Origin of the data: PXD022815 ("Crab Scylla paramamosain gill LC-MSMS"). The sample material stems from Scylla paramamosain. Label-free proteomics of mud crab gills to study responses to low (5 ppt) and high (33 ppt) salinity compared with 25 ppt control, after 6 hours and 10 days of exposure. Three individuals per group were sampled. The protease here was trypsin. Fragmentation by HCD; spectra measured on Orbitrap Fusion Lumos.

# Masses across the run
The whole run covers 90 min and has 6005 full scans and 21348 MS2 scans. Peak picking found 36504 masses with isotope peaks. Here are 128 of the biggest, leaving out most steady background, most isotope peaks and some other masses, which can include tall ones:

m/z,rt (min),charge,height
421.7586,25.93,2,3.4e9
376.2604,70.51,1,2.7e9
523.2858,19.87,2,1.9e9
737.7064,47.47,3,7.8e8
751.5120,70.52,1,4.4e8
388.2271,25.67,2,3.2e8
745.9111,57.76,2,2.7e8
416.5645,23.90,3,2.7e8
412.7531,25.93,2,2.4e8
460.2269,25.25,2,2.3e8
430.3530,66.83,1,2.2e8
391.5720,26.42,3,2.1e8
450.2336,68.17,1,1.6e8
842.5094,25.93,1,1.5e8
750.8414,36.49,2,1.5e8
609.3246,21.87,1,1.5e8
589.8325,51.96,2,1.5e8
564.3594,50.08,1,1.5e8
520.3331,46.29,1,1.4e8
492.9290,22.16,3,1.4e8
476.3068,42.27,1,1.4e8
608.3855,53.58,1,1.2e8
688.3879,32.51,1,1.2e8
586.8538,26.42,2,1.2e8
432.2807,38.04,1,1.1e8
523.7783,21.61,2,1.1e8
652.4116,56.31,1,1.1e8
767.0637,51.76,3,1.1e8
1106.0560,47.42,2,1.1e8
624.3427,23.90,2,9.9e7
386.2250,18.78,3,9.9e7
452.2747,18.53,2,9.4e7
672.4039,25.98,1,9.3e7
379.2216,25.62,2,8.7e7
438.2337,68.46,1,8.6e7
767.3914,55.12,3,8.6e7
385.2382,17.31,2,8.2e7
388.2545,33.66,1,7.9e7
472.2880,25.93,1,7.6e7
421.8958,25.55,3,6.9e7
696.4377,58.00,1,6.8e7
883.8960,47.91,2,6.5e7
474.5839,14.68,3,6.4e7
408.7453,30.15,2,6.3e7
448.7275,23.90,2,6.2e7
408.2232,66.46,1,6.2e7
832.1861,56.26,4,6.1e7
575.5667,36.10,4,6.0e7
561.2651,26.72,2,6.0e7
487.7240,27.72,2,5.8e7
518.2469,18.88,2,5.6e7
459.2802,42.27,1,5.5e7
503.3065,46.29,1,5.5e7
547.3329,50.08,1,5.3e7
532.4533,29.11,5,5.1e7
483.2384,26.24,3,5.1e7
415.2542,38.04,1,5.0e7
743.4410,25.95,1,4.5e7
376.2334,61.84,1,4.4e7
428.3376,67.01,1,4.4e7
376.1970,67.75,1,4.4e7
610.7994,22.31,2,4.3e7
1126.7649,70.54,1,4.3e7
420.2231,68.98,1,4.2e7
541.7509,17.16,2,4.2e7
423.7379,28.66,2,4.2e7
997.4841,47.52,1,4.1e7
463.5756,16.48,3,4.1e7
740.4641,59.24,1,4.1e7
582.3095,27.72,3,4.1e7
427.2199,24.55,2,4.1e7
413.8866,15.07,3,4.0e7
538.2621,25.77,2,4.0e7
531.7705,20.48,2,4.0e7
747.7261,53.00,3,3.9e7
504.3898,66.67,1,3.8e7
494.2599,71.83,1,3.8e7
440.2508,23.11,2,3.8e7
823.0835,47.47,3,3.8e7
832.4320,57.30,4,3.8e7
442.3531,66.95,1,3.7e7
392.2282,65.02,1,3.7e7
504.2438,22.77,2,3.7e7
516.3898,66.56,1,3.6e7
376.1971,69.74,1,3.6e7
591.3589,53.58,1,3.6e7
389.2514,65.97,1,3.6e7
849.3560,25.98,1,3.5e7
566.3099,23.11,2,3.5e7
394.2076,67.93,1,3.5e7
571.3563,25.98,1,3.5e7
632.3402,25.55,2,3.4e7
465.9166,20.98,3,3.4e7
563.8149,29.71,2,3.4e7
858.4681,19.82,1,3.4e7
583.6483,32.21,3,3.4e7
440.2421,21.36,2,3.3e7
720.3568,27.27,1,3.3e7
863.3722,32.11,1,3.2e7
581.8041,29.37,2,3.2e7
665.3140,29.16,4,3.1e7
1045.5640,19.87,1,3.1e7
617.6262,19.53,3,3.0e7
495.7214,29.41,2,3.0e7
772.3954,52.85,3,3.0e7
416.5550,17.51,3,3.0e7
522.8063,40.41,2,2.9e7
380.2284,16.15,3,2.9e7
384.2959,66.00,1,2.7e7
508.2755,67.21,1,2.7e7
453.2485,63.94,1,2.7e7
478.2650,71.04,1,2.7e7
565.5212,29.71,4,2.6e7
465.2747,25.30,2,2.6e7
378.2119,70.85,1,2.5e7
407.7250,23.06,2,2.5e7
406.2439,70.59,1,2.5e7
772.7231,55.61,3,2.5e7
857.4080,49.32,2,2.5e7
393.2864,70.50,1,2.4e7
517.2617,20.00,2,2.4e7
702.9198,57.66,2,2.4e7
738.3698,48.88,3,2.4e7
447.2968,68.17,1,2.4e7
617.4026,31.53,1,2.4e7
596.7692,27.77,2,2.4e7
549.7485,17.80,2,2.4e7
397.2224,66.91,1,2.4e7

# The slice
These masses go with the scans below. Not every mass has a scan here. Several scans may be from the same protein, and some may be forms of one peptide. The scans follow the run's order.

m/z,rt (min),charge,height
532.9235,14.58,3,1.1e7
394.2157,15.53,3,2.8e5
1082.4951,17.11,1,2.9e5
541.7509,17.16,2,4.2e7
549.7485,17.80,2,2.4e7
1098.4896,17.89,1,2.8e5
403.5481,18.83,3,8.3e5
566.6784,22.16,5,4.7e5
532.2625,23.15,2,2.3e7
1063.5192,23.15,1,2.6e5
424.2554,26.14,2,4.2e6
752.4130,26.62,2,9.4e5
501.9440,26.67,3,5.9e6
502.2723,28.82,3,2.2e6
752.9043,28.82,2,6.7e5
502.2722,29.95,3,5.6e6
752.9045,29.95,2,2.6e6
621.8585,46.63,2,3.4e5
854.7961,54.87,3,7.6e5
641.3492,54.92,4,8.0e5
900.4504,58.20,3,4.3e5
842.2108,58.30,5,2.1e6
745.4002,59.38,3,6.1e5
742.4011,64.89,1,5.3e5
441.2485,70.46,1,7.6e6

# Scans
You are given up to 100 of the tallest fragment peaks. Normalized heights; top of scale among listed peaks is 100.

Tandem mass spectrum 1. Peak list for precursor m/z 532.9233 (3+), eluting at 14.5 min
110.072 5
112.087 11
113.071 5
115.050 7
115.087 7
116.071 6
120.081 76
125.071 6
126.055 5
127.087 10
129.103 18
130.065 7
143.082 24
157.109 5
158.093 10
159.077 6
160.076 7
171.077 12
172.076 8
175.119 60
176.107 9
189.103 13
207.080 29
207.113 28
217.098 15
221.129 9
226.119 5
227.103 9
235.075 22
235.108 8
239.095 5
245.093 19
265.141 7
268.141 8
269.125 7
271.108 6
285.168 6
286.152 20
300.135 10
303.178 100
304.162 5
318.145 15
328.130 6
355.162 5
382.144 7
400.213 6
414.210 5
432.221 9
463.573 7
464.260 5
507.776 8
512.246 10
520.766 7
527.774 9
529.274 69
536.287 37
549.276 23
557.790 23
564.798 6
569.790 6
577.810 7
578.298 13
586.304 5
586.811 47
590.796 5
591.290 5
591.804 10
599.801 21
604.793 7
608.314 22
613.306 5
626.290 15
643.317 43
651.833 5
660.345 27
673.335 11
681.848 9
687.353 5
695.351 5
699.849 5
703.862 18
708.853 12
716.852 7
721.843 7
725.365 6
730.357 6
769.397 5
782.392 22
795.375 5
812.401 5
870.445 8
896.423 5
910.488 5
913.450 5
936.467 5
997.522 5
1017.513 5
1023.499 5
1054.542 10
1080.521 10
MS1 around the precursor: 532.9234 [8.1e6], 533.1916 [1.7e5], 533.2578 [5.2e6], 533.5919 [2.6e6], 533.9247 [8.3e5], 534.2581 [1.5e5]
Suggested sequence: unassigned

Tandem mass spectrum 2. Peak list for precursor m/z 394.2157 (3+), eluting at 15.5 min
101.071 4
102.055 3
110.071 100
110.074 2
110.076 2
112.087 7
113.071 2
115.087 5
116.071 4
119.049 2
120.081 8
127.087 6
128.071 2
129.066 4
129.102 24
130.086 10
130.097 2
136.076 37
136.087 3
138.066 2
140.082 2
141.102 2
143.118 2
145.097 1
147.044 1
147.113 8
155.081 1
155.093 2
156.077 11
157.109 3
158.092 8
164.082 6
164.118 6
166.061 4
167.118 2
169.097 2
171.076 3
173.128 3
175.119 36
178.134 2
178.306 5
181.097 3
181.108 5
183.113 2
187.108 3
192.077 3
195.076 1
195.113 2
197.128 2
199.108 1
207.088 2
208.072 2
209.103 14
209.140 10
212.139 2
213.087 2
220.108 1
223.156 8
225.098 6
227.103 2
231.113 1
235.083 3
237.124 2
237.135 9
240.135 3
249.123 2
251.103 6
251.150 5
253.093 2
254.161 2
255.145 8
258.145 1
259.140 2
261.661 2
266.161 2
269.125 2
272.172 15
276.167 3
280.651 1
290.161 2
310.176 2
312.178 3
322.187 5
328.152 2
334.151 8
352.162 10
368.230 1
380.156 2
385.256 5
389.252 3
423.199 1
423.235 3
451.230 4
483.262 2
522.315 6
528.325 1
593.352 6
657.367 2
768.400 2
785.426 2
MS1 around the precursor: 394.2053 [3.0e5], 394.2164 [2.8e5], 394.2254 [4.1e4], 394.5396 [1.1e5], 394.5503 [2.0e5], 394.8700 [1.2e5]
Suggested sequence: HVDVHAHIPR [very strong, 99%]
Protein: Tyrosinase copper-binding domain-containing protein (O3P69_004987, A0AAW0UCQ1)
Ion assignments: Imm-H at 110.071; y1 at 175.119; y2 at 272.172; internal HA at 209.103; b3 at 352.162; a2 at 209.140; b2 at 237.135; b3-H2O at 334.151; internal HI-CO at 223.156; y1-NH3 at 158.092; y2-NH3 at 255.145; Imm-R-NH3 at 112.087; y4 at 522.315; y5 at 593.352; internal HI at 251.150; y3 at 385.256; internal HA-CO at 181.108; internal AHI at 322.187; b4 at 451.230; a4 at 423.235; y1-H2O at 157.109; y4²⁺ at 261.661; y2-H2O at 254.161; internal DVHA at 423.199; y3-NH3 at 368.230

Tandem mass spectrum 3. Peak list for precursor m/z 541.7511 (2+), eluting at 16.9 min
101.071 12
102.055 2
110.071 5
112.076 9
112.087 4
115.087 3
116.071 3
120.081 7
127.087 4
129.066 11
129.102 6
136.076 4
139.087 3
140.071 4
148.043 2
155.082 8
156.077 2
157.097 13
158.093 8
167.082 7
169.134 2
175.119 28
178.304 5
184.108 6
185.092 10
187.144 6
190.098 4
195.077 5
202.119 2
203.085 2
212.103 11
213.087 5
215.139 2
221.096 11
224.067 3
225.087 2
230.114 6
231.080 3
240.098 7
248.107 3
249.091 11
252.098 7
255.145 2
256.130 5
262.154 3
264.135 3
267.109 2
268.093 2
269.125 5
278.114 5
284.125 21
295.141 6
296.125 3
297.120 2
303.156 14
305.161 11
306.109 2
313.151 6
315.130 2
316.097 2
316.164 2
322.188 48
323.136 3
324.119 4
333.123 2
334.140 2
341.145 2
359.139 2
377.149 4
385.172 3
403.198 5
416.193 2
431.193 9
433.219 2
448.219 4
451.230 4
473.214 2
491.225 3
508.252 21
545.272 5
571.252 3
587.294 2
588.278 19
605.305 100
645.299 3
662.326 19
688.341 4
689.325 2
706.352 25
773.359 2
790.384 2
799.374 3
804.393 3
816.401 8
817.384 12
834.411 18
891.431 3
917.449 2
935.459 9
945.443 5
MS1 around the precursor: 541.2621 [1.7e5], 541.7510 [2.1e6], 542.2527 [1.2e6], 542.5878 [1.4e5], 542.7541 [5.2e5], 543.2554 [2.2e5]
Suggested sequence: M[Oxidation]TQTPGEFR [very strong, 99%]
Protein: Tyrosinase copper-binding domain-containing protein (O3P69_004987, A0AAW0UCQ1)
Ion assignments: y5 at 605.305; y2 at 322.188; y1 at 175.119; y6 at 706.352; internal PGE at 284.125; y4 at 508.252; y5-NH3 at 588.278; y7 at 834.411; y5²⁺ at 303.156; Imm-Q at 101.071; y7-NH3 at 817.384; a2 at 221.096; b2 at 249.091; internal TQ-H2O at 212.103; y2-NH3 at 305.161; b2-CH4SO at 185.092; y8 at 935.459; internal PGEF at 431.193; internal PG at 155.082; y1-NH3 at 158.093; y7-H2O at 816.401; Imm-F at 120.081; internal TQ at 230.114; b3-CH4SO at 313.151; internal TPG at 256.130; b3 at 377.149; y3 at 451.230; internal PG-CO at 127.087; Imm-R-NH3 at 112.087; y6-H2O at 688.341; y4-NH3 at 491.225; b2-H2O at 231.080; internal TPGE at 385.172; y5-H2O at 587.294; y6-NH3 at 689.325; internal GEF at 334.140; internal TQ-CO at 202.119; y8-H2O at 917.449; b3-H2O at 359.139; Imm-E at 102.055; y3-H2O at 433.219

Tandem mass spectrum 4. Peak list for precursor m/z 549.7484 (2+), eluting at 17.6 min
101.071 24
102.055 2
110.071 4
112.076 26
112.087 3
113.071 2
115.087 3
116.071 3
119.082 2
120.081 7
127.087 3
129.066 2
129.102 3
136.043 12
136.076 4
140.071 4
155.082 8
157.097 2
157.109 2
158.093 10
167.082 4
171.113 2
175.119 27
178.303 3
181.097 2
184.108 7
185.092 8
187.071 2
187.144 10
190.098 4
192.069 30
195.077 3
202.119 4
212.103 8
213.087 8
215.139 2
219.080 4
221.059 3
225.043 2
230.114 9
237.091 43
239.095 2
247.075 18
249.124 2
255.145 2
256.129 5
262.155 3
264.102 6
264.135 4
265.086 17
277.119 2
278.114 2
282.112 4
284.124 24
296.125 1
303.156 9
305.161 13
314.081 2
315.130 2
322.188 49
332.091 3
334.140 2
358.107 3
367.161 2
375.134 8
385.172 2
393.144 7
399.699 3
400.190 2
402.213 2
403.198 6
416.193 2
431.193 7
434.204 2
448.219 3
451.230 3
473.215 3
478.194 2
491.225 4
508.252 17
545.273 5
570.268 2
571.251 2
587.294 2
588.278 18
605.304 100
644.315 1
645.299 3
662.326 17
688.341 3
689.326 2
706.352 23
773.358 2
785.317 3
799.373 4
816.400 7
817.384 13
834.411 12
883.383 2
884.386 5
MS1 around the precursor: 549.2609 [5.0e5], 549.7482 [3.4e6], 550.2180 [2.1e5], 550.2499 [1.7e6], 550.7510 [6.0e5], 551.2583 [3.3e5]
Compared with scan 3, this peptide measures about 15.99 Da heavier. The peaks in common include scan 3's y1, y2, y3, y4, y5, y5²⁺, y6 and y7. Moved by the same mass: that scan's b2 to 265.086, b3 to 393.144.
Suggested sequence: M[Dioxidation]TQTPGEFR [strong, 85%]
Protein: Tyrosinase copper-binding domain-containing protein (O3P69_004987, A0AAW0UCQ1)
Ion assignments: y5 at 605.304; y2 at 322.188; a2 at 237.091; y1 at 175.119; Imm-Q at 101.071; internal PGE at 284.124; y6 at 706.352; b2-H2O at 247.075; y5-NH3 at 588.278; b2 at 265.086; y4 at 508.252; y7-NH3 at 817.384; y2-NH3 at 305.161; a1 at 136.043; y7 at 834.411; y1-NH3 at 158.093; y5²⁺ at 303.156; internal TQ at 230.114; internal PG at 155.082; b3-H2O at 375.134; internal TQ-H2O at 212.103; internal PGEF at 431.193; y7-H2O at 816.400; b3 at 393.144; Imm-F at 120.081; internal TPG at 256.129; y4-NH3 at 491.225; internal TQ-CO at 202.119; y6-H2O at 688.341; internal PG-CO at 127.087; Imm-R-NH3 at 112.087; y3 at 451.230; y5-H2O at 587.294; internal GEF at 334.140; internal EF at 277.119; internal GE at 187.071; internal TPGE at 385.172; y6-NH3 at 689.326; Imm-E at 102.055; y1-H2O at 157.109; internal EF-CO at 249.124; y3-NH3 at 434.204

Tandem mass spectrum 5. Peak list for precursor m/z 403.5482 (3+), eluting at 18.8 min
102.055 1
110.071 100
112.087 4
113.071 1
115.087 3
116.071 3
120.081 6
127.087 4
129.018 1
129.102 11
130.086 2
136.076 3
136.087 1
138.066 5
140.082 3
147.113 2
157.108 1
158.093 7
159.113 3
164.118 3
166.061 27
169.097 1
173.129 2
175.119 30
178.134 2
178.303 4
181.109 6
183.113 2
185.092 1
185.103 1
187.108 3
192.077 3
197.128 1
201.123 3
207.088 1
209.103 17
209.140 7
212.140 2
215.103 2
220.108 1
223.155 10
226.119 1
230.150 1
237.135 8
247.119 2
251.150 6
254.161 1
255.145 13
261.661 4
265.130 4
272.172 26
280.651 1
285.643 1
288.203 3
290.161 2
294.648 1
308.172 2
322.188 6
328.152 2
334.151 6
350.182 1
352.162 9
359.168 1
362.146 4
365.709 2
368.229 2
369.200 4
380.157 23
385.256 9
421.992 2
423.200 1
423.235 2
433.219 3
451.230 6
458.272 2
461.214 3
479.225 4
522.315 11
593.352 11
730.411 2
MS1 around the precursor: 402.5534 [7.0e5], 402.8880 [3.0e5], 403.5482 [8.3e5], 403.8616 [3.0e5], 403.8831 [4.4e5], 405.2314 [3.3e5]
Relative to scan 2, the neutral mass is about 28.00 Da heavier. Shared peaks include that scan's y1, y2, y3, y4, y4²⁺ and y5. Shifted by that mass: scan 2's b2 to 265.130, b3 to 380.157, b4 to 479.225.
Suggested sequence: [Formyl]-HVDVHAHIPR [strong, 90%]
Protein: Tyrosinase copper-binding domain-containing protein (O3P69_004987, A0AAW0UCQ1)
Ion assignments: Imm-H at 110.071; y1 at 175.119; b1 at 166.061; y2 at 272.172; b3 at 380.157; internal HA at 209.103; y2-NH3 at 255.145; y5 at 593.352; y4 at 522.315; internal HI-CO at 223.155; y3 at 385.256; a3 at 352.162; a2 at 237.135; y1-NH3 at 158.093; internal AHI at 322.188; a4 at 451.230; internal HA-CO at 181.109; internal HI at 251.150; a1 at 138.066; b2 at 265.130; y4²⁺ at 261.661; b4 at 479.225; b3-H2O at 362.146; Imm-R-NH3 at 112.087; internal VD-CO at 187.108; b4-H2O at 461.214; b2-H2O at 247.119; internal VHA at 308.172; y6 at 730.411; y6²⁺ at 365.709; y3-NH3 at 368.229; internal VD at 215.103; y2-H2O at 254.161; internal DVHA at 423.200; y1-H2O at 157.108

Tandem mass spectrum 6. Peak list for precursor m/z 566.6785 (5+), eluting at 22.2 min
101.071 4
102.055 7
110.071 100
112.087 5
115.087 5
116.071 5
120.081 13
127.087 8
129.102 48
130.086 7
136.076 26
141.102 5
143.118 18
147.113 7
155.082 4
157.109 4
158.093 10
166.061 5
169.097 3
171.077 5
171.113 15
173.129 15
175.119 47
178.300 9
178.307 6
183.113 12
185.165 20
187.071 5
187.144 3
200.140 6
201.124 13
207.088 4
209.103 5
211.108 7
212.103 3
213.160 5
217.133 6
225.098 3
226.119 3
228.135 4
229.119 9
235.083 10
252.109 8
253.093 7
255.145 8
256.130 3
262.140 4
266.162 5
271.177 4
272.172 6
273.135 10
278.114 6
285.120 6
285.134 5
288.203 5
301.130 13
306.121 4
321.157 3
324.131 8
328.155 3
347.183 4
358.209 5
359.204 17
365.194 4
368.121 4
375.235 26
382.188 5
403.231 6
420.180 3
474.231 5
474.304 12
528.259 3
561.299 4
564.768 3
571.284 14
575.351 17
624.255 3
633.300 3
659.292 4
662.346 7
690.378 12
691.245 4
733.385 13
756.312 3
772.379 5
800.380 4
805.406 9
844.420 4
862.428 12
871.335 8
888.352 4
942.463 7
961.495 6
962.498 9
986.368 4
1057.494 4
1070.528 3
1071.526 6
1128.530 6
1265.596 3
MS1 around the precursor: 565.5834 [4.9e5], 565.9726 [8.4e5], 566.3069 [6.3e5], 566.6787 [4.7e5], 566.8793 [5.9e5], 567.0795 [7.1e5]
Suggested sequence: LNHKPFHYNIHYHADHDDTVSIR [very strong, 99%]
Protein: Tyrosinase copper-binding domain-containing protein (O3P69_004987, A0AAW0UCQ1)
Ion assignments: Imm-H at 110.071; y1 at 175.119; y3 at 375.235; Imm-Y at 136.076; y5 at 575.351; Imm-F at 120.081; y4 at 474.304; y6 at 690.378; y1-NH3 at 158.093; y7 at 805.406; internal HAD at 324.131; b2-NH3 at 211.108; y8 at 942.463; y10 at 1128.530; a2 at 200.140; Imm-R-NH3 at 112.087; internal PFH at 382.188; internal PFHYNI at 772.379; y3-NH3 at 358.209; y2 at 288.203; y9 at 1057.494; internal PFHYN at 659.292; b3 at 365.194; b3-H2O at 347.183; b2 at 228.135; y2-NH3 at 271.177; internal DHD at 368.121; y1-H2O at 157.109; internal HYNI at 528.259; y11²⁺ at 633.300; y10²⁺ at 564.768; y11 at 1265.596
Probably mixed in: LVEGVKGTINNPDSPR, charge 3, m/z 565.97; its peaks: b2 at 213.160; y2 at 272.172; y3 at 359.204; y4 at 474.231; y5 at 571.284; y10 at 1070.528

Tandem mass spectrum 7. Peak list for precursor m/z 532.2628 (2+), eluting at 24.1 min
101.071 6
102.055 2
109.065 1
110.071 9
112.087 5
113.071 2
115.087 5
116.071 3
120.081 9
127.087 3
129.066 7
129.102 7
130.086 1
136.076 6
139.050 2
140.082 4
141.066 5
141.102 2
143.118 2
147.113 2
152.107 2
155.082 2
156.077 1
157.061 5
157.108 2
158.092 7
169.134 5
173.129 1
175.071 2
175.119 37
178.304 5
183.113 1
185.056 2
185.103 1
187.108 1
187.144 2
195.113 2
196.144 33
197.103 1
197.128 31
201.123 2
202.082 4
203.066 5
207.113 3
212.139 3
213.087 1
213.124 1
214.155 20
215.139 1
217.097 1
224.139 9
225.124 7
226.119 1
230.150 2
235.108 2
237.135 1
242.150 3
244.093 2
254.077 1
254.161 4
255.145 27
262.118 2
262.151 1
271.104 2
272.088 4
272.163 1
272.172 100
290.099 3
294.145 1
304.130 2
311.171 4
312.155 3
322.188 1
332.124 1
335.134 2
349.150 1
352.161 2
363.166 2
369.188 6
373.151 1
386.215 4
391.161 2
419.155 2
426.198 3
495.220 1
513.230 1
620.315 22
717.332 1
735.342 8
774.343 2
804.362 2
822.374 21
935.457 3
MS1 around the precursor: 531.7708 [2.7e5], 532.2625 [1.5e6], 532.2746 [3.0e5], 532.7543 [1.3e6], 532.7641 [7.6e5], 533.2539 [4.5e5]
Suggested sequence: QLSN[Deamidated]SFNPR [very strong, 99%]
Protein: Tyrosinase copper-binding domain-containing protein (O3P69_004987, A0AAW0UCQ1)
Ion assignments: y2 at 272.172; y1 at 175.119; y2-NH3 at 255.145; y5 at 620.315; y7 at 822.374; a2 at 214.155; b2-H2O at 224.139; Imm-F at 120.081; y6 at 735.342; b2-NH3 at 225.124; y1-NH3 at 158.092; y3-NH3 at 369.188; a1 at 101.071; internal SN[Deamidated] at 203.066; Imm-R-NH3 at 112.087; internal SN[Deamidated]S-H2O at 272.088; y3 at 386.215; y2-H2O at 254.161; b3-H2O at 311.171; y8 at 935.457; internal SF-CO at 207.113; b3-NH3 at 312.155; b4-H2O at 426.198; b2 at 242.150; internal SN[Deamidated]S at 290.099; b7-H2O at 774.343; y7-H2O at 804.362; internal SN[Deamidated]-CO at 175.071; internal LS at 201.123; internal SF at 235.108; internal SN[Deamidated]-H2O at 185.056; y1-H2O at 157.108; internal FN at 262.118; b5-H2O at 513.230; internal LS-H2O at 183.113; internal LS-CO at 173.129; y6-H2O at 717.332; internal SFN at 349.150; internal SF-H2O at 217.097

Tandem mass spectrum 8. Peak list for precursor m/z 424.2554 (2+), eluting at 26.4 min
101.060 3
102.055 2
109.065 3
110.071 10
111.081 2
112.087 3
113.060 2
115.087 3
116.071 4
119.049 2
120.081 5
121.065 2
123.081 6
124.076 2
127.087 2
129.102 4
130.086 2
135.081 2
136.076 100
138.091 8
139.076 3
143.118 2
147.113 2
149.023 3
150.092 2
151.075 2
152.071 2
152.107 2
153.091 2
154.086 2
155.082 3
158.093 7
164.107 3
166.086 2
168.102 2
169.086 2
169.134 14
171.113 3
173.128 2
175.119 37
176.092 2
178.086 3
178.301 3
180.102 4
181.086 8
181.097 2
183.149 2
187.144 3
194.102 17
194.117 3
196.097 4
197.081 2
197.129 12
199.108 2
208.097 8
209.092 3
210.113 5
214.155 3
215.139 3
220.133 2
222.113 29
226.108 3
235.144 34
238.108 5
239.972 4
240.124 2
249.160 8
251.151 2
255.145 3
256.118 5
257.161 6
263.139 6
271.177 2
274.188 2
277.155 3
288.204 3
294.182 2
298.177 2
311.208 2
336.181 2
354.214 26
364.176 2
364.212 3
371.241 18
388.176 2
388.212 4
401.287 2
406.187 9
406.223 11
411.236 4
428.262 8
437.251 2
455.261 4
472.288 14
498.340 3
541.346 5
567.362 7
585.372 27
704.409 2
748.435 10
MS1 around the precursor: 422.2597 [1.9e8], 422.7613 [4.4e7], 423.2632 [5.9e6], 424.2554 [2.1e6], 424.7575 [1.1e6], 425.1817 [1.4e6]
Suggested sequence: VYLTPVR [strong, 95%]
Protein: Tyrosinase copper-binding domain-containing protein (O3P69_004987, A0AAW0UCQ1)
Ion assignments: Imm-Y at 136.076; y1 at 175.119; a2 at 235.144; y5 at 585.372; y3-NH3 at 354.214; y3 at 371.241; internal PV-CO at 169.134; y4 at 472.288; internal PV at 197.129; y6 at 748.435; internal YL-CO at 249.160; y5-H2O at 567.362; y1-NH3 at 158.093; y2-NH3 at 257.161; b2 at 263.139; y4-NH3 at 455.261; internal LT at 215.139; internal TP-CO at 171.113; internal YL at 277.155; Imm-R-NH3 at 112.087; internal LT-CO at 187.144; internal TP-H2O at 181.097; internal TP at 199.108; y2 at 274.188; internal TPV at 298.177

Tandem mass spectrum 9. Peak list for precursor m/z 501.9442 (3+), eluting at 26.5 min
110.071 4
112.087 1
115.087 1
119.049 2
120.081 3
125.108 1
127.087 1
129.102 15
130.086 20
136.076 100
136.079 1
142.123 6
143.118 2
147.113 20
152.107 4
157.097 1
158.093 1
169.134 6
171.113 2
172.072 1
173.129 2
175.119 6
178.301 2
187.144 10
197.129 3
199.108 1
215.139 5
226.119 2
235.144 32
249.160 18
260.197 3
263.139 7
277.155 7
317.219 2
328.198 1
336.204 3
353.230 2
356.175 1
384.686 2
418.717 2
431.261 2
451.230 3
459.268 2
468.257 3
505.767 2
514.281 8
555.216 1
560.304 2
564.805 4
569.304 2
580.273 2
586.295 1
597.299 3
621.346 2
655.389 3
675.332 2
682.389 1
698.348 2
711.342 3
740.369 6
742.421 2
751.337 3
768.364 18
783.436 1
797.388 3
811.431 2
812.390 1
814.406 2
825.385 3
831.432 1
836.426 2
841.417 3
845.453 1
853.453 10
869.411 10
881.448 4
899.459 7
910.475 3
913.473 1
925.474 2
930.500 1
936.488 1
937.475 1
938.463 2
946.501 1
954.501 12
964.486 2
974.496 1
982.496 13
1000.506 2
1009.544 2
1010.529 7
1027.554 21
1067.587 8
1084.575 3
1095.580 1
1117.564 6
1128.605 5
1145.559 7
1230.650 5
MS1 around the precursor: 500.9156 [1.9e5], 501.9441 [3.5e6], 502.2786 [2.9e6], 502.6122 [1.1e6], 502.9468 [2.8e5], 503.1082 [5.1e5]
Compared with scan 8, the neutral mass is about 656.31 Da heavier. The peaks in common include that scan's b2. Moved by the same mass: that scan's y1 to 831.432 (y7 here), y2 to 930.500 (y8 here), y3 to 1027.554 (y9 here), y4 to 1128.605 (y10 here).
Suggested sequence: VYLTPVRDENGIK [very strong, 99%]
Protein: Tyrosinase copper-binding domain-containing protein (O3P69_004987, A0AAW0UCQ1)
Ion assignments: Imm-Y at 136.076; a2 at 235.144; y9 at 1027.554; y1-NH3 at 130.086; y1 at 147.113; internal YL-CO at 249.160; y1-H2O at 129.102; internal LT-CO at 187.144; y9²⁺ at 514.281; b2 at 263.139; internal YL at 277.155; y9-NH3 at 1010.529; internal PV-CO at 169.134; internal LT at 215.139; y10 at 1128.605; y10²⁺ at 564.805; internal PVRDEN at 711.342; y2 at 260.197; internal PV at 197.129; internal PVRD at 468.257; internal PVRDE at 597.299; y3 at 317.219; y9-H2O at 1009.544; y9-NH3²⁺ at 505.767; internal GI-CO at 143.118; y4 at 431.261; y6 at 675.332; internal PVR at 353.230; internal GI at 171.113; y11²⁺ at 621.346; y7-NH3 at 814.406; y5 at 560.304; y7 at 831.432; y8 at 930.500; y8-NH3 at 913.473; internal NG at 172.072; internal TP at 199.108; Imm-R-NH3 at 112.087

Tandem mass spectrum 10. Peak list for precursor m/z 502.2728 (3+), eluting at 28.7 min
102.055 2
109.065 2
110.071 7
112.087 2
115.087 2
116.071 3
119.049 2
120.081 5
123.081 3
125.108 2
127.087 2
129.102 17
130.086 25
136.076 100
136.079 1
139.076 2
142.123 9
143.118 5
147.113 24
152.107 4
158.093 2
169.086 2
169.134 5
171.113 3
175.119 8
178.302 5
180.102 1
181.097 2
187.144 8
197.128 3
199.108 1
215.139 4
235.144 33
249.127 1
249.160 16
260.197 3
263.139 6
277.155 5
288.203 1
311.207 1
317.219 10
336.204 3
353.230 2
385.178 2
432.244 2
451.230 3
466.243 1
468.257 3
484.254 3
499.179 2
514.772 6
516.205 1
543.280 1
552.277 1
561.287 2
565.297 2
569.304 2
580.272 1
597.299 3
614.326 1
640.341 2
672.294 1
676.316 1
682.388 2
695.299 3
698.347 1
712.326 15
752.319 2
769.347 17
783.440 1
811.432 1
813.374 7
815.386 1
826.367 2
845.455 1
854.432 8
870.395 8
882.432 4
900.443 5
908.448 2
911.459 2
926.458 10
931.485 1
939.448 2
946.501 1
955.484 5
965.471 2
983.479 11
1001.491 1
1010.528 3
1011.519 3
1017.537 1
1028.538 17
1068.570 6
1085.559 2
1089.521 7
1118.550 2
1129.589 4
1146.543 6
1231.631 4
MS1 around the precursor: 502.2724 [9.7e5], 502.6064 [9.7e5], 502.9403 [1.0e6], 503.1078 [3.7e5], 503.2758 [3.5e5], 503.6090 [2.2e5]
Compared with scan 9, this peptide measures about 0.99 Da heavier. The peaks in common include scan 9's b2, y1, y2 and y3. Moved by the same mass: scan 9's y4 to 432.244, y5 to 561.287, y6 to 676.316, y8 to 931.485, y9 to 1028.538.
Suggested sequence: VYLTPVRDEN[Deamidated]GIK [very strong, 99%]
Protein: Tyrosinase copper-binding domain-containing protein (O3P69_004987, A0AAW0UCQ1)
Ion assignments: Imm-Y at 136.076; a2 at 235.144; y1-NH3 at 130.086; y1 at 147.113; y1-H2O at 129.102; y9 at 1028.538; internal YL-CO at 249.160; internal PVRDEN[Deamidated] at 712.326; y3 at 317.219; internal LT-CO at 187.144; y9²⁺ at 514.772; b2 at 263.139; internal YL at 277.155; internal PV-CO at 169.134; internal GI-CO at 143.118; y10 at 1129.589; internal LT at 215.139; y9-H2O at 1010.528; internal PVRD at 468.257; internal PV at 197.128; y2 at 260.197; internal GI at 171.113; internal PVRDE at 597.299; y9-NH3 at 1011.519; internal PVR at 353.230; Imm-R-NH3 at 112.087; y10²⁺ at 565.297; internal TP-H2O at 181.097; y4 at 432.244; y5 at 561.287; Imm-E at 102.055; y6 at 676.316; internal RDEN[Deamidated] at 516.205; y8²⁺ at 466.243; y5-H2O at 543.280; y8 at 931.485; y7-NH3 at 815.386; internal TP at 199.108

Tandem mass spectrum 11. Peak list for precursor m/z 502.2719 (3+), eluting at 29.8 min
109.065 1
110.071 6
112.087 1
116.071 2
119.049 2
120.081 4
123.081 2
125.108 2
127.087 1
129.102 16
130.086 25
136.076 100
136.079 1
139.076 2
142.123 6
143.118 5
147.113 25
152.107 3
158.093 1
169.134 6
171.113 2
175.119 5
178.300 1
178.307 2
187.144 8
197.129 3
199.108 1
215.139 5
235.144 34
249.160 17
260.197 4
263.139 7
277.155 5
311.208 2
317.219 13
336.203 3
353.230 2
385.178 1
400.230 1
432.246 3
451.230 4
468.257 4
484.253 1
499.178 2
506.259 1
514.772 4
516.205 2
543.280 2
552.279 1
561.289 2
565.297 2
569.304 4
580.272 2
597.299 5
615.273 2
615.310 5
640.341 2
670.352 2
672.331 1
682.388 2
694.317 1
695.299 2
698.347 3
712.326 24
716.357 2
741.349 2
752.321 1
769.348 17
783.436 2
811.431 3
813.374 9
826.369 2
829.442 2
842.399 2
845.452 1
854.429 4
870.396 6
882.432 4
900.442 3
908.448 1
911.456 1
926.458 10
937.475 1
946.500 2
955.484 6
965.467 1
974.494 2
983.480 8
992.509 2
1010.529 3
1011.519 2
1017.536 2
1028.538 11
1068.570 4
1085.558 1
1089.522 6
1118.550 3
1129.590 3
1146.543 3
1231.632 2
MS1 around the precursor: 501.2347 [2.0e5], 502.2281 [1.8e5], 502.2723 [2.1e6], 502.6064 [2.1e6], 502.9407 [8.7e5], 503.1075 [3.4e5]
Same precursor as scan 10. Shared peaks include scan 10's y2, y3, y4, y5, y9, y9²⁺, y10 and y10²⁺.
Suggested sequence: VYLTPVRDEN[Deamidated]GIK [very strong, 99%]
Protein: Tyrosinase copper-binding domain-containing protein (O3P69_004987, A0AAW0UCQ1)
Ion assignments: Imm-Y at 136.076; a2 at 235.144; y1 at 147.113; y1-NH3 at 130.086; internal PVRDEN[Deamidated] at 712.326; internal YL-CO at 249.160; y1-H2O at 129.102; y3 at 317.219; y9 at 1028.538; internal LT-CO at 187.144; b2 at 263.139; internal PV-CO at 169.134; internal PVRDE at 597.299; internal YL at 277.155; internal GI-CO at 143.118; internal LT at 215.139; y9²⁺ at 514.772; internal PVRD at 468.257; y2 at 260.197; y4 at 432.246; internal PV at 197.129; y10 at 1129.590; y9-H2O at 1010.529; internal GI at 171.113; y9-NH3 at 1011.519; y5-H2O at 543.280; y10²⁺ at 565.297; internal PVR at 353.230; internal RDEN[Deamidated] at 516.205; y5 at 561.289; internal TP at 199.108; y9-NH3²⁺ at 506.259; Imm-R-NH3 at 112.087

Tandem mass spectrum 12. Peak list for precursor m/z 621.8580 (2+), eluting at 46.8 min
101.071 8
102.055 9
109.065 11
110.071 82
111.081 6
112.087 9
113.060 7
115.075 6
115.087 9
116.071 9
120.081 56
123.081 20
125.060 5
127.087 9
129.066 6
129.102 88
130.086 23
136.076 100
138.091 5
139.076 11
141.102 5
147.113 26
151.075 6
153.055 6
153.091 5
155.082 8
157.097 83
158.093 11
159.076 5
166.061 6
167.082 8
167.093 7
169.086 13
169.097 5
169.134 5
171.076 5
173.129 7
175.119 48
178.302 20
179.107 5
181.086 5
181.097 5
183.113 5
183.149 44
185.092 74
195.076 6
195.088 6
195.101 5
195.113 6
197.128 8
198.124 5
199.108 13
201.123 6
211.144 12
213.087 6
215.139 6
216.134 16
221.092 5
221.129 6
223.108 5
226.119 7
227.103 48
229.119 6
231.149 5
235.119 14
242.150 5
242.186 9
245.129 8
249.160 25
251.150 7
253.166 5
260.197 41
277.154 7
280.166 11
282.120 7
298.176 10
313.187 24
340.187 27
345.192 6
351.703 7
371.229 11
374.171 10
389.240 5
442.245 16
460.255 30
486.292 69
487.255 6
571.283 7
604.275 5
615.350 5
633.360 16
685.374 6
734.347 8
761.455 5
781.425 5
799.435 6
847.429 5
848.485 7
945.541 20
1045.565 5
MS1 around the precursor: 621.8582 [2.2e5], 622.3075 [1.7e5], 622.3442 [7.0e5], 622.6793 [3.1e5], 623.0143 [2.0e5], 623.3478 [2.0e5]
Suggested sequence: SPIPSKFPELK [very strong, 99%]
Protein: Tyrosinase copper-binding domain-containing protein (O3P69_004987, A0AAW0UCQ1)
Ion assignments: y1-H2O at 129.102; a2 at 157.097; b2 at 185.092; y4 at 486.292; Imm-F at 120.081; y2 at 260.197; internal PSKF at 460.255; internal PEL at 340.187; y1 at 147.113; internal PSK at 313.187; y1-NH3 at 130.086; y8 at 945.541; y5 at 633.360; b3-H2O at 280.166; y3-H2O at 371.229; b3 at 298.176; internal FPE at 374.171; y2-H2O at 242.186; Imm-E at 102.055; b2-H2O at 167.082; y7 at 848.485; internal FPEL at 487.255; y5-H2O at 615.350; y3 at 389.240; y6 at 761.455

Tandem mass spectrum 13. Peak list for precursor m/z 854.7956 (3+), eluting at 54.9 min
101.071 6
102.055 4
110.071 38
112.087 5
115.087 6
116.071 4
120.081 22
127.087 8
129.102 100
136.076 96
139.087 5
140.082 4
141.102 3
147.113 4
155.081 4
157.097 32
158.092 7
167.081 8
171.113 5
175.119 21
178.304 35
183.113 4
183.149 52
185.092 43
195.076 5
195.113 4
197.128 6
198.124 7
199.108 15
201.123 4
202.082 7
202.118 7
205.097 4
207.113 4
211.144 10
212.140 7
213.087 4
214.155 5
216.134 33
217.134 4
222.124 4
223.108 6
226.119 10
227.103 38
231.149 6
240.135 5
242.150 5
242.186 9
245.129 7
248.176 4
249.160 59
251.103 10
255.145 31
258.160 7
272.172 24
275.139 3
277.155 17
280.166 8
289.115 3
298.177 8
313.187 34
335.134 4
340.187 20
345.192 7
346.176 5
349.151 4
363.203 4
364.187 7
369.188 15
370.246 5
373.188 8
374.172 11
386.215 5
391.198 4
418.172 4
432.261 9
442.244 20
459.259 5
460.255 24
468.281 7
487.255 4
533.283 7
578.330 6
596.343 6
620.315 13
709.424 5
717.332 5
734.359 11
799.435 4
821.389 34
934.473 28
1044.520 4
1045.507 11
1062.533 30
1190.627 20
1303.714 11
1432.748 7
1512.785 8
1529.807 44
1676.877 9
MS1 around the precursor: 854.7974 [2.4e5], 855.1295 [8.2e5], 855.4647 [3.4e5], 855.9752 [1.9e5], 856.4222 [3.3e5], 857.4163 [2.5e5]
Against scan 7, this peptide measures about 1498.85 Da heavier. Shared peaks include scan 7's y1, y2, y3 and y5.
Suggested sequence: IYSPIPSKFPELKQLSNSFNPR [very strong, 99%]
Protein: Tyrosinase copper-binding domain-containing protein (O3P69_004987, A0AAW0UCQ1)
Ion assignments: Imm-Y at 136.076; a2 at 249.160; internal PI-CO at 183.149; y13 at 1529.807; internal SP at 185.092; internal PE at 227.103; internal PSK at 313.187; y7 at 821.389; internal SK at 216.134; internal SP-CO at 157.097; y2-NH3 at 255.145; y9 at 1062.533; y8 at 934.473; y2 at 272.172; internal PSKF at 460.255; Imm-F at 120.081; y1 at 175.119; internal PEL at 340.187; y10 at 1190.627; b2 at 277.155; y3-NH3 at 369.188; internal PE-CO at 199.108; y5 at 620.315; y11 at 1303.714; y6 at 734.359; y9-NH3 at 1045.507; internal FPE at 374.172; internal PI at 211.144; internal YS at 251.103; internal LK at 242.186; y14 at 1676.877; internal SP-H2O at 167.081; internal SPI-H2O at 280.166; y13-NH3 at 1512.785; internal SPI at 298.177; internal SK-H2O at 198.124; internal FP at 245.129; y1-NH3 at 158.092; internal SKF-H2O at 345.192; y4 at 533.283; y12 at 1432.748; internal SN at 202.082; internal PELK at 468.281; b3 at 364.187; Imm-Q at 101.071; internal YS-CO at 223.108; internal PELKQ at 596.343; b3-H2O at 346.176; internal QL at 242.150; y6-NH3 at 717.332; internal PELKQL at 709.424; internal LKQ at 370.246; Imm-R-NH3 at 112.087; y3 at 386.215; internal QL-CO at 214.155; internal SKF at 363.203; y9-H2O at 1044.520; internal FP-CO at 217.134; internal LS-H2O at 183.113; Imm-E at 102.055; internal NSF at 349.151; internal FPEL at 487.255; internal LS at 201.123; internal SNS at 289.115

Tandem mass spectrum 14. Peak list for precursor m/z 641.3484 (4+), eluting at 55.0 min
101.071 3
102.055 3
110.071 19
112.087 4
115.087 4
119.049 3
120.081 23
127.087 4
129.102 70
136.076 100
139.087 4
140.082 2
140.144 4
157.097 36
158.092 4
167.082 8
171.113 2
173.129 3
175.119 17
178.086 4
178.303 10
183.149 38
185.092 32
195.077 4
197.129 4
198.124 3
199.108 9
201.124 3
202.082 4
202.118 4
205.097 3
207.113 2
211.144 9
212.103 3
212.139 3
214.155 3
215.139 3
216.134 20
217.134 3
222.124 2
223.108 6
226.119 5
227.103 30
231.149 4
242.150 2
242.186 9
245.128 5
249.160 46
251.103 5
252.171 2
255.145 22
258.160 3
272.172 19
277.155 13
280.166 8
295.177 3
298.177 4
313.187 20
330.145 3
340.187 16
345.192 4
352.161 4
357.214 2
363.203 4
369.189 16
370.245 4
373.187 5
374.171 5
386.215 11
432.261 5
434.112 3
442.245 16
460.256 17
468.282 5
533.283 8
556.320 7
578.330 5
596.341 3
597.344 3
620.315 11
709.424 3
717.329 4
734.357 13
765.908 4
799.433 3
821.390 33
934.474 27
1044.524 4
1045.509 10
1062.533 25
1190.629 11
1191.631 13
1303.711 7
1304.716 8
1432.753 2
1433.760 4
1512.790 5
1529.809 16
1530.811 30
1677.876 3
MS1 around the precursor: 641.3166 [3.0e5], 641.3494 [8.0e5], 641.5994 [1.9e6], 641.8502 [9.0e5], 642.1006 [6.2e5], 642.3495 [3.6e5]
Same neutral mass as scan 13, at another charge and at about the same time. Recurring here: that scan's y6, y7, y8, y9, y10, y11, y12 and y13.
Suggested sequence: IYSPIPSKFPELKQLSNSFNPR [very strong, 99%]
Protein: Tyrosinase copper-binding domain-containing protein (O3P69_004987, A0AAW0UCQ1)
Ion assignments: Imm-Y at 136.076; a2 at 249.160; internal PI-CO at 183.149; internal SP-CO at 157.097; y7 at 821.390; internal SP at 185.092; internal PE at 227.103; y8 at 934.474; y9 at 1062.533; Imm-F at 120.081; y2-NH3 at 255.145; internal PSK at 313.187; internal SK at 216.134; y2 at 272.172; y1 at 175.119; internal PSKF at 460.256; y13 at 1529.809; y3-NH3 at 369.189; internal PEL at 340.187; b2 at 277.155; y10 iso1 at 1191.631; y6 at 734.357; y3 at 386.215; y10 at 1190.629; y5 at 620.315; y9-NH3 at 1045.509; internal PE-CO at 199.108; internal LK at 242.186; internal PI at 211.144; y11 iso1 at 1304.716; internal SPI-H2O at 280.166; y4 at 533.283; internal SP-H2O at 167.082; y11 at 1303.711; internal YS-CO at 223.108; internal PELK at 468.282; internal FPE at 374.171; internal YS at 251.103; y13-NH3 at 1512.790; internal FP at 245.128; y9-H2O at 1044.524; internal SKF-H2O at 345.192; internal SKF at 363.203; internal SPI at 298.177; internal SN at 202.082; y1-NH3 at 158.092; Imm-R-NH3 at 112.087; y6-NH3 at 717.329; internal LKQ at 370.245; Imm-E at 102.055; Imm-Q at 101.071; internal NP at 212.103; internal PELKQL at 709.424; internal QL-CO at 214.155; internal PELKQ at 596.341; internal LS-CO at 173.129; internal SK-H2O at 198.124; internal FP-CO at 217.134; internal PSK-H2O at 295.177; internal LS at 201.124; y12 at 1432.753; internal QL at 242.150

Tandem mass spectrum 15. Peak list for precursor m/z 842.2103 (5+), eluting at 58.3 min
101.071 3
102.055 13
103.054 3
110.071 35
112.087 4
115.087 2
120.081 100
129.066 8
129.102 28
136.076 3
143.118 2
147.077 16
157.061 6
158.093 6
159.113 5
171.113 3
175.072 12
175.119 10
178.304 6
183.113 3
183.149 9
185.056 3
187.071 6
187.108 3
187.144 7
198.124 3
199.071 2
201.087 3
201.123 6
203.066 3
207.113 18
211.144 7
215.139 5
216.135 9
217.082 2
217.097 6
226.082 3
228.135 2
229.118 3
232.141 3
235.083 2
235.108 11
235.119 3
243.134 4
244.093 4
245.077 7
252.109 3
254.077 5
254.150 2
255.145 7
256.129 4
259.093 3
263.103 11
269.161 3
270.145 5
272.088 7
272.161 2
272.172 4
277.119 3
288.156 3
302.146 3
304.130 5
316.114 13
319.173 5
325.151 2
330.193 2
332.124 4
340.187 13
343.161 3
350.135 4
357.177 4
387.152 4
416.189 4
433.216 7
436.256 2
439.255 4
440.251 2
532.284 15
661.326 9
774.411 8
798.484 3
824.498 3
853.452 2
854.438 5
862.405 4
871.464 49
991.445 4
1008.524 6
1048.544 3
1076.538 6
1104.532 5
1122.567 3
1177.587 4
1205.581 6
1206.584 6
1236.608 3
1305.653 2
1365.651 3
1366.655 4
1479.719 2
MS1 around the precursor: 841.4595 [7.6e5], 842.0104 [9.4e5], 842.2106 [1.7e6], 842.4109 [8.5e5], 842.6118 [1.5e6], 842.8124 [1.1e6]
Suggested sequence: SSFDSSVTIQDRVSFEELISKADEAVENNHPLEVNSGR with an M+1 precursor [strong, 90%]
Protein: Tyrosinase copper-binding domain-containing protein (O3P69_004987, A0AAW0UCQ1)
Ion assignments: Imm-F at 120.081; y8 at 871.464; Imm-H at 110.071; internal SF-CO at 207.113; a2 at 147.077; y5 at 532.284; Imm-E at 102.055; internal ADE at 316.114; internal PLE at 340.187; b2 at 175.072; internal SF at 235.108; internal FD at 263.103; y1 at 175.119; y6 at 661.326; internal PL-CO at 183.149; internal SK at 216.135; y7 at 774.411; internal PL at 211.144; internal TI-CO at 187.144; y4 at 433.216; internal DE at 245.077; y9 at 1008.524; internal SF-H2O at 217.097; internal AD at 187.071; b2-H2O at 157.061; internal VT at 201.123; y1-NH3 at 158.093; internal SV-CO at 159.113; internal TI at 215.139; b3-H2O at 304.130; y3 at 319.173; y8-NH3 at 854.438; internal SVT-H2O at 270.145; internal QD at 244.093; y4-NH3 at 416.189; internal ADEA at 387.152; internal EL at 243.134; internal SFD at 350.135; y12 iso1 at 1366.655; internal IQD at 357.177; internal PLEV at 439.255; Imm-R-NH3 at 112.087; internal SFD-H2O at 332.124; internal DS-H2O at 185.056; internal DS at 203.066; internal VT-H2O at 183.113; internal HP at 235.119; y12 at 1365.651; y11 at 1236.608; internal EA at 201.087; y2 at 232.141; internal VE at 229.118; internal EE at 259.093; internal FE at 277.119; internal SVT at 288.156; y3-NH3 at 302.146; internal VEN at 343.161; internal AV at 171.113; internal SK-H2O at 198.124; internal SV at 187.108; Imm-Q at 101.071; y10 at 1122.567; internal NH at 252.109; internal AV-CO at 143.118; internal DE-CO at 217.082; internal VEN-H2O at 325.151; y8-H2O at 853.452

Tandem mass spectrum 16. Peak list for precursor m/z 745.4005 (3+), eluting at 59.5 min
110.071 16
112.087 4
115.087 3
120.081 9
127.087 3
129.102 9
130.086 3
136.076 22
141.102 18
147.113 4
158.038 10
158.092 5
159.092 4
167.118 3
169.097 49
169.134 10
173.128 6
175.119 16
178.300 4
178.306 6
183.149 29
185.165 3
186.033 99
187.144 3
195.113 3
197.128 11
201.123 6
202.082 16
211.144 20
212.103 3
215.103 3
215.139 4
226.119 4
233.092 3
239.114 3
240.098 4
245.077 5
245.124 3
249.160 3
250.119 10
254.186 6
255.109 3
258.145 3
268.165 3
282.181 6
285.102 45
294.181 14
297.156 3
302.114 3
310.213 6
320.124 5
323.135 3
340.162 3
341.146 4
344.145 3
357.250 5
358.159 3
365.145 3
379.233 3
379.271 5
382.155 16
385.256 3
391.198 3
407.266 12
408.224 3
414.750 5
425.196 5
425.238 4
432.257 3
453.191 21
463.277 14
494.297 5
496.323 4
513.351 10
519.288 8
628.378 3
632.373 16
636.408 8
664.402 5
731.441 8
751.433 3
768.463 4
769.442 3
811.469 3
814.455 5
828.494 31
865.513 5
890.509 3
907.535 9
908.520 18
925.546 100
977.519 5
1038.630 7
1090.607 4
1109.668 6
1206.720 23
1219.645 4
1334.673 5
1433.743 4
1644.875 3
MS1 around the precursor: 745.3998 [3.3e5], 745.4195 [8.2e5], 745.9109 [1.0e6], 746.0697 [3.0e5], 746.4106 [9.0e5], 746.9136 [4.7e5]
Suggested sequence: LSNYLPLVDELYWDRPIK [strong, 90%]
Protein: Tyrosinase copper-binding domain-containing protein (O3P69_004987, A0AAW0UCQ1)
Ion assignments: Imm-Y at 136.076; y4 at 513.351; y1-H2O at 129.102; a2 at 173.128; b2 at 201.123; y6 at 814.455; y7 at 977.519; y3 at 357.250; y10 at 1334.673; Imm-R-NH3 at 112.087; y9 at 1219.645; Imm-W at 159.092; y8 at 1090.607; y11 at 1433.743; y1 at 147.113; y4-NH3 at 496.323; y5 at 628.378; y1-NH3 at 130.086; b3-H2O at 297.156

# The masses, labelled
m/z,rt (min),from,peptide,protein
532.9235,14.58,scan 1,unknown,-
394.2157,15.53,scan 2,HVDVHAHIPR,Tyrosinase copper-binding domain-containing protein (A0AAW0UCQ1)
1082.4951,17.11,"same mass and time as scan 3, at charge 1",M[Oxidation]TQTPGEFR,Tyrosinase copper-binding domain-containing protein (A0AAW0UCQ1)
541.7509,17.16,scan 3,M[Oxidation]TQTPGEFR,Tyrosinase copper-binding domain-containing protein (A0AAW0UCQ1)
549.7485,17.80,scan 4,M[Dioxidation]TQTPGEFR,Tyrosinase copper-binding domain-containing protein (A0AAW0UCQ1)
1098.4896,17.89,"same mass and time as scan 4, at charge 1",M[Dioxidation]TQTPGEFR,Tyrosinase copper-binding domain-containing protein (A0AAW0UCQ1)
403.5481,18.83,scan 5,[Formyl]-HVDVHAHIPR,Tyrosinase copper-binding domain-containing protein (A0AAW0UCQ1)
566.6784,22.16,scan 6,LNHKPFHYNIHYHADHDDTVSIR,Tyrosinase copper-binding domain-containing protein (A0AAW0UCQ1)
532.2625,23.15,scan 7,QLSN[Deamidated]SFNPR,Tyrosinase copper-binding domain-containing protein (A0AAW0UCQ1)
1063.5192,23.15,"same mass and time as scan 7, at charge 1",QLSN[Deamidated]SFNPR,Tyrosinase copper-binding domain-containing protein (A0AAW0UCQ1)
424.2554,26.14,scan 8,VYLTPVR,Tyrosinase copper-binding domain-containing protein (A0AAW0UCQ1)
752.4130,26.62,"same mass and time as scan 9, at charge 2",VYLTPVRDENGIK,Tyrosinase copper-binding domain-containing protein (A0AAW0UCQ1)
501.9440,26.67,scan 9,VYLTPVRDENGIK,Tyrosinase copper-binding domain-containing protein (A0AAW0UCQ1)
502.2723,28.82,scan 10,VYLTPVRDEN[Deamidated]GIK,Tyrosinase copper-binding domain-containing protein (A0AAW0UCQ1)
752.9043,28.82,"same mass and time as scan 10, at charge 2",VYLTPVRDEN[Deamidated]GIK,Tyrosinase copper-binding domain-containing protein (A0AAW0UCQ1)
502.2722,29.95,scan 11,VYLTPVRDEN[Deamidated]GIK,Tyrosinase copper-binding domain-containing protein (A0AAW0UCQ1)
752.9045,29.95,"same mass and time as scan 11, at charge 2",VYLTPVRDEN[Deamidated]GIK,Tyrosinase copper-binding domain-containing protein (A0AAW0UCQ1)
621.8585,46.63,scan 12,SPIPSKFPELK,Tyrosinase copper-binding domain-containing protein (A0AAW0UCQ1)
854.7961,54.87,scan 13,IYSPIPSKFPELKQLSNSFNPR,Tyrosinase copper-binding domain-containing protein (A0AAW0UCQ1)
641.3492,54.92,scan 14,IYSPIPSKFPELKQLSNSFNPR,Tyrosinase copper-binding domain-containing protein (A0AAW0UCQ1)
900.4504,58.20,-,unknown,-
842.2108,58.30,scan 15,SSFDSSVTIQDRVSFEELISKADEAVENNHPLEVNSGR with an M+1 precursor,Tyrosinase copper-binding domain-containing protein (A0AAW0UCQ1)
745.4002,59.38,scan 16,LSNYLPLVDELYWDRPIK,Tyrosinase copper-binding domain-containing protein (A0AAW0UCQ1)
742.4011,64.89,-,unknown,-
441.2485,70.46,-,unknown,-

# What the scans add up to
- Scans 2, 3, 4, 5, 6, 7, 8, 9, 10, 11, 12, 13, 14, 15 and 16: 10 peptides of Tyrosinase copper-binding domain-containing protein (O3P69_004987, A0AAW0UCQ1). These scans cover residues 35-56, 175-183, 249-266, 457-502 and 532-569 of its 664 residues.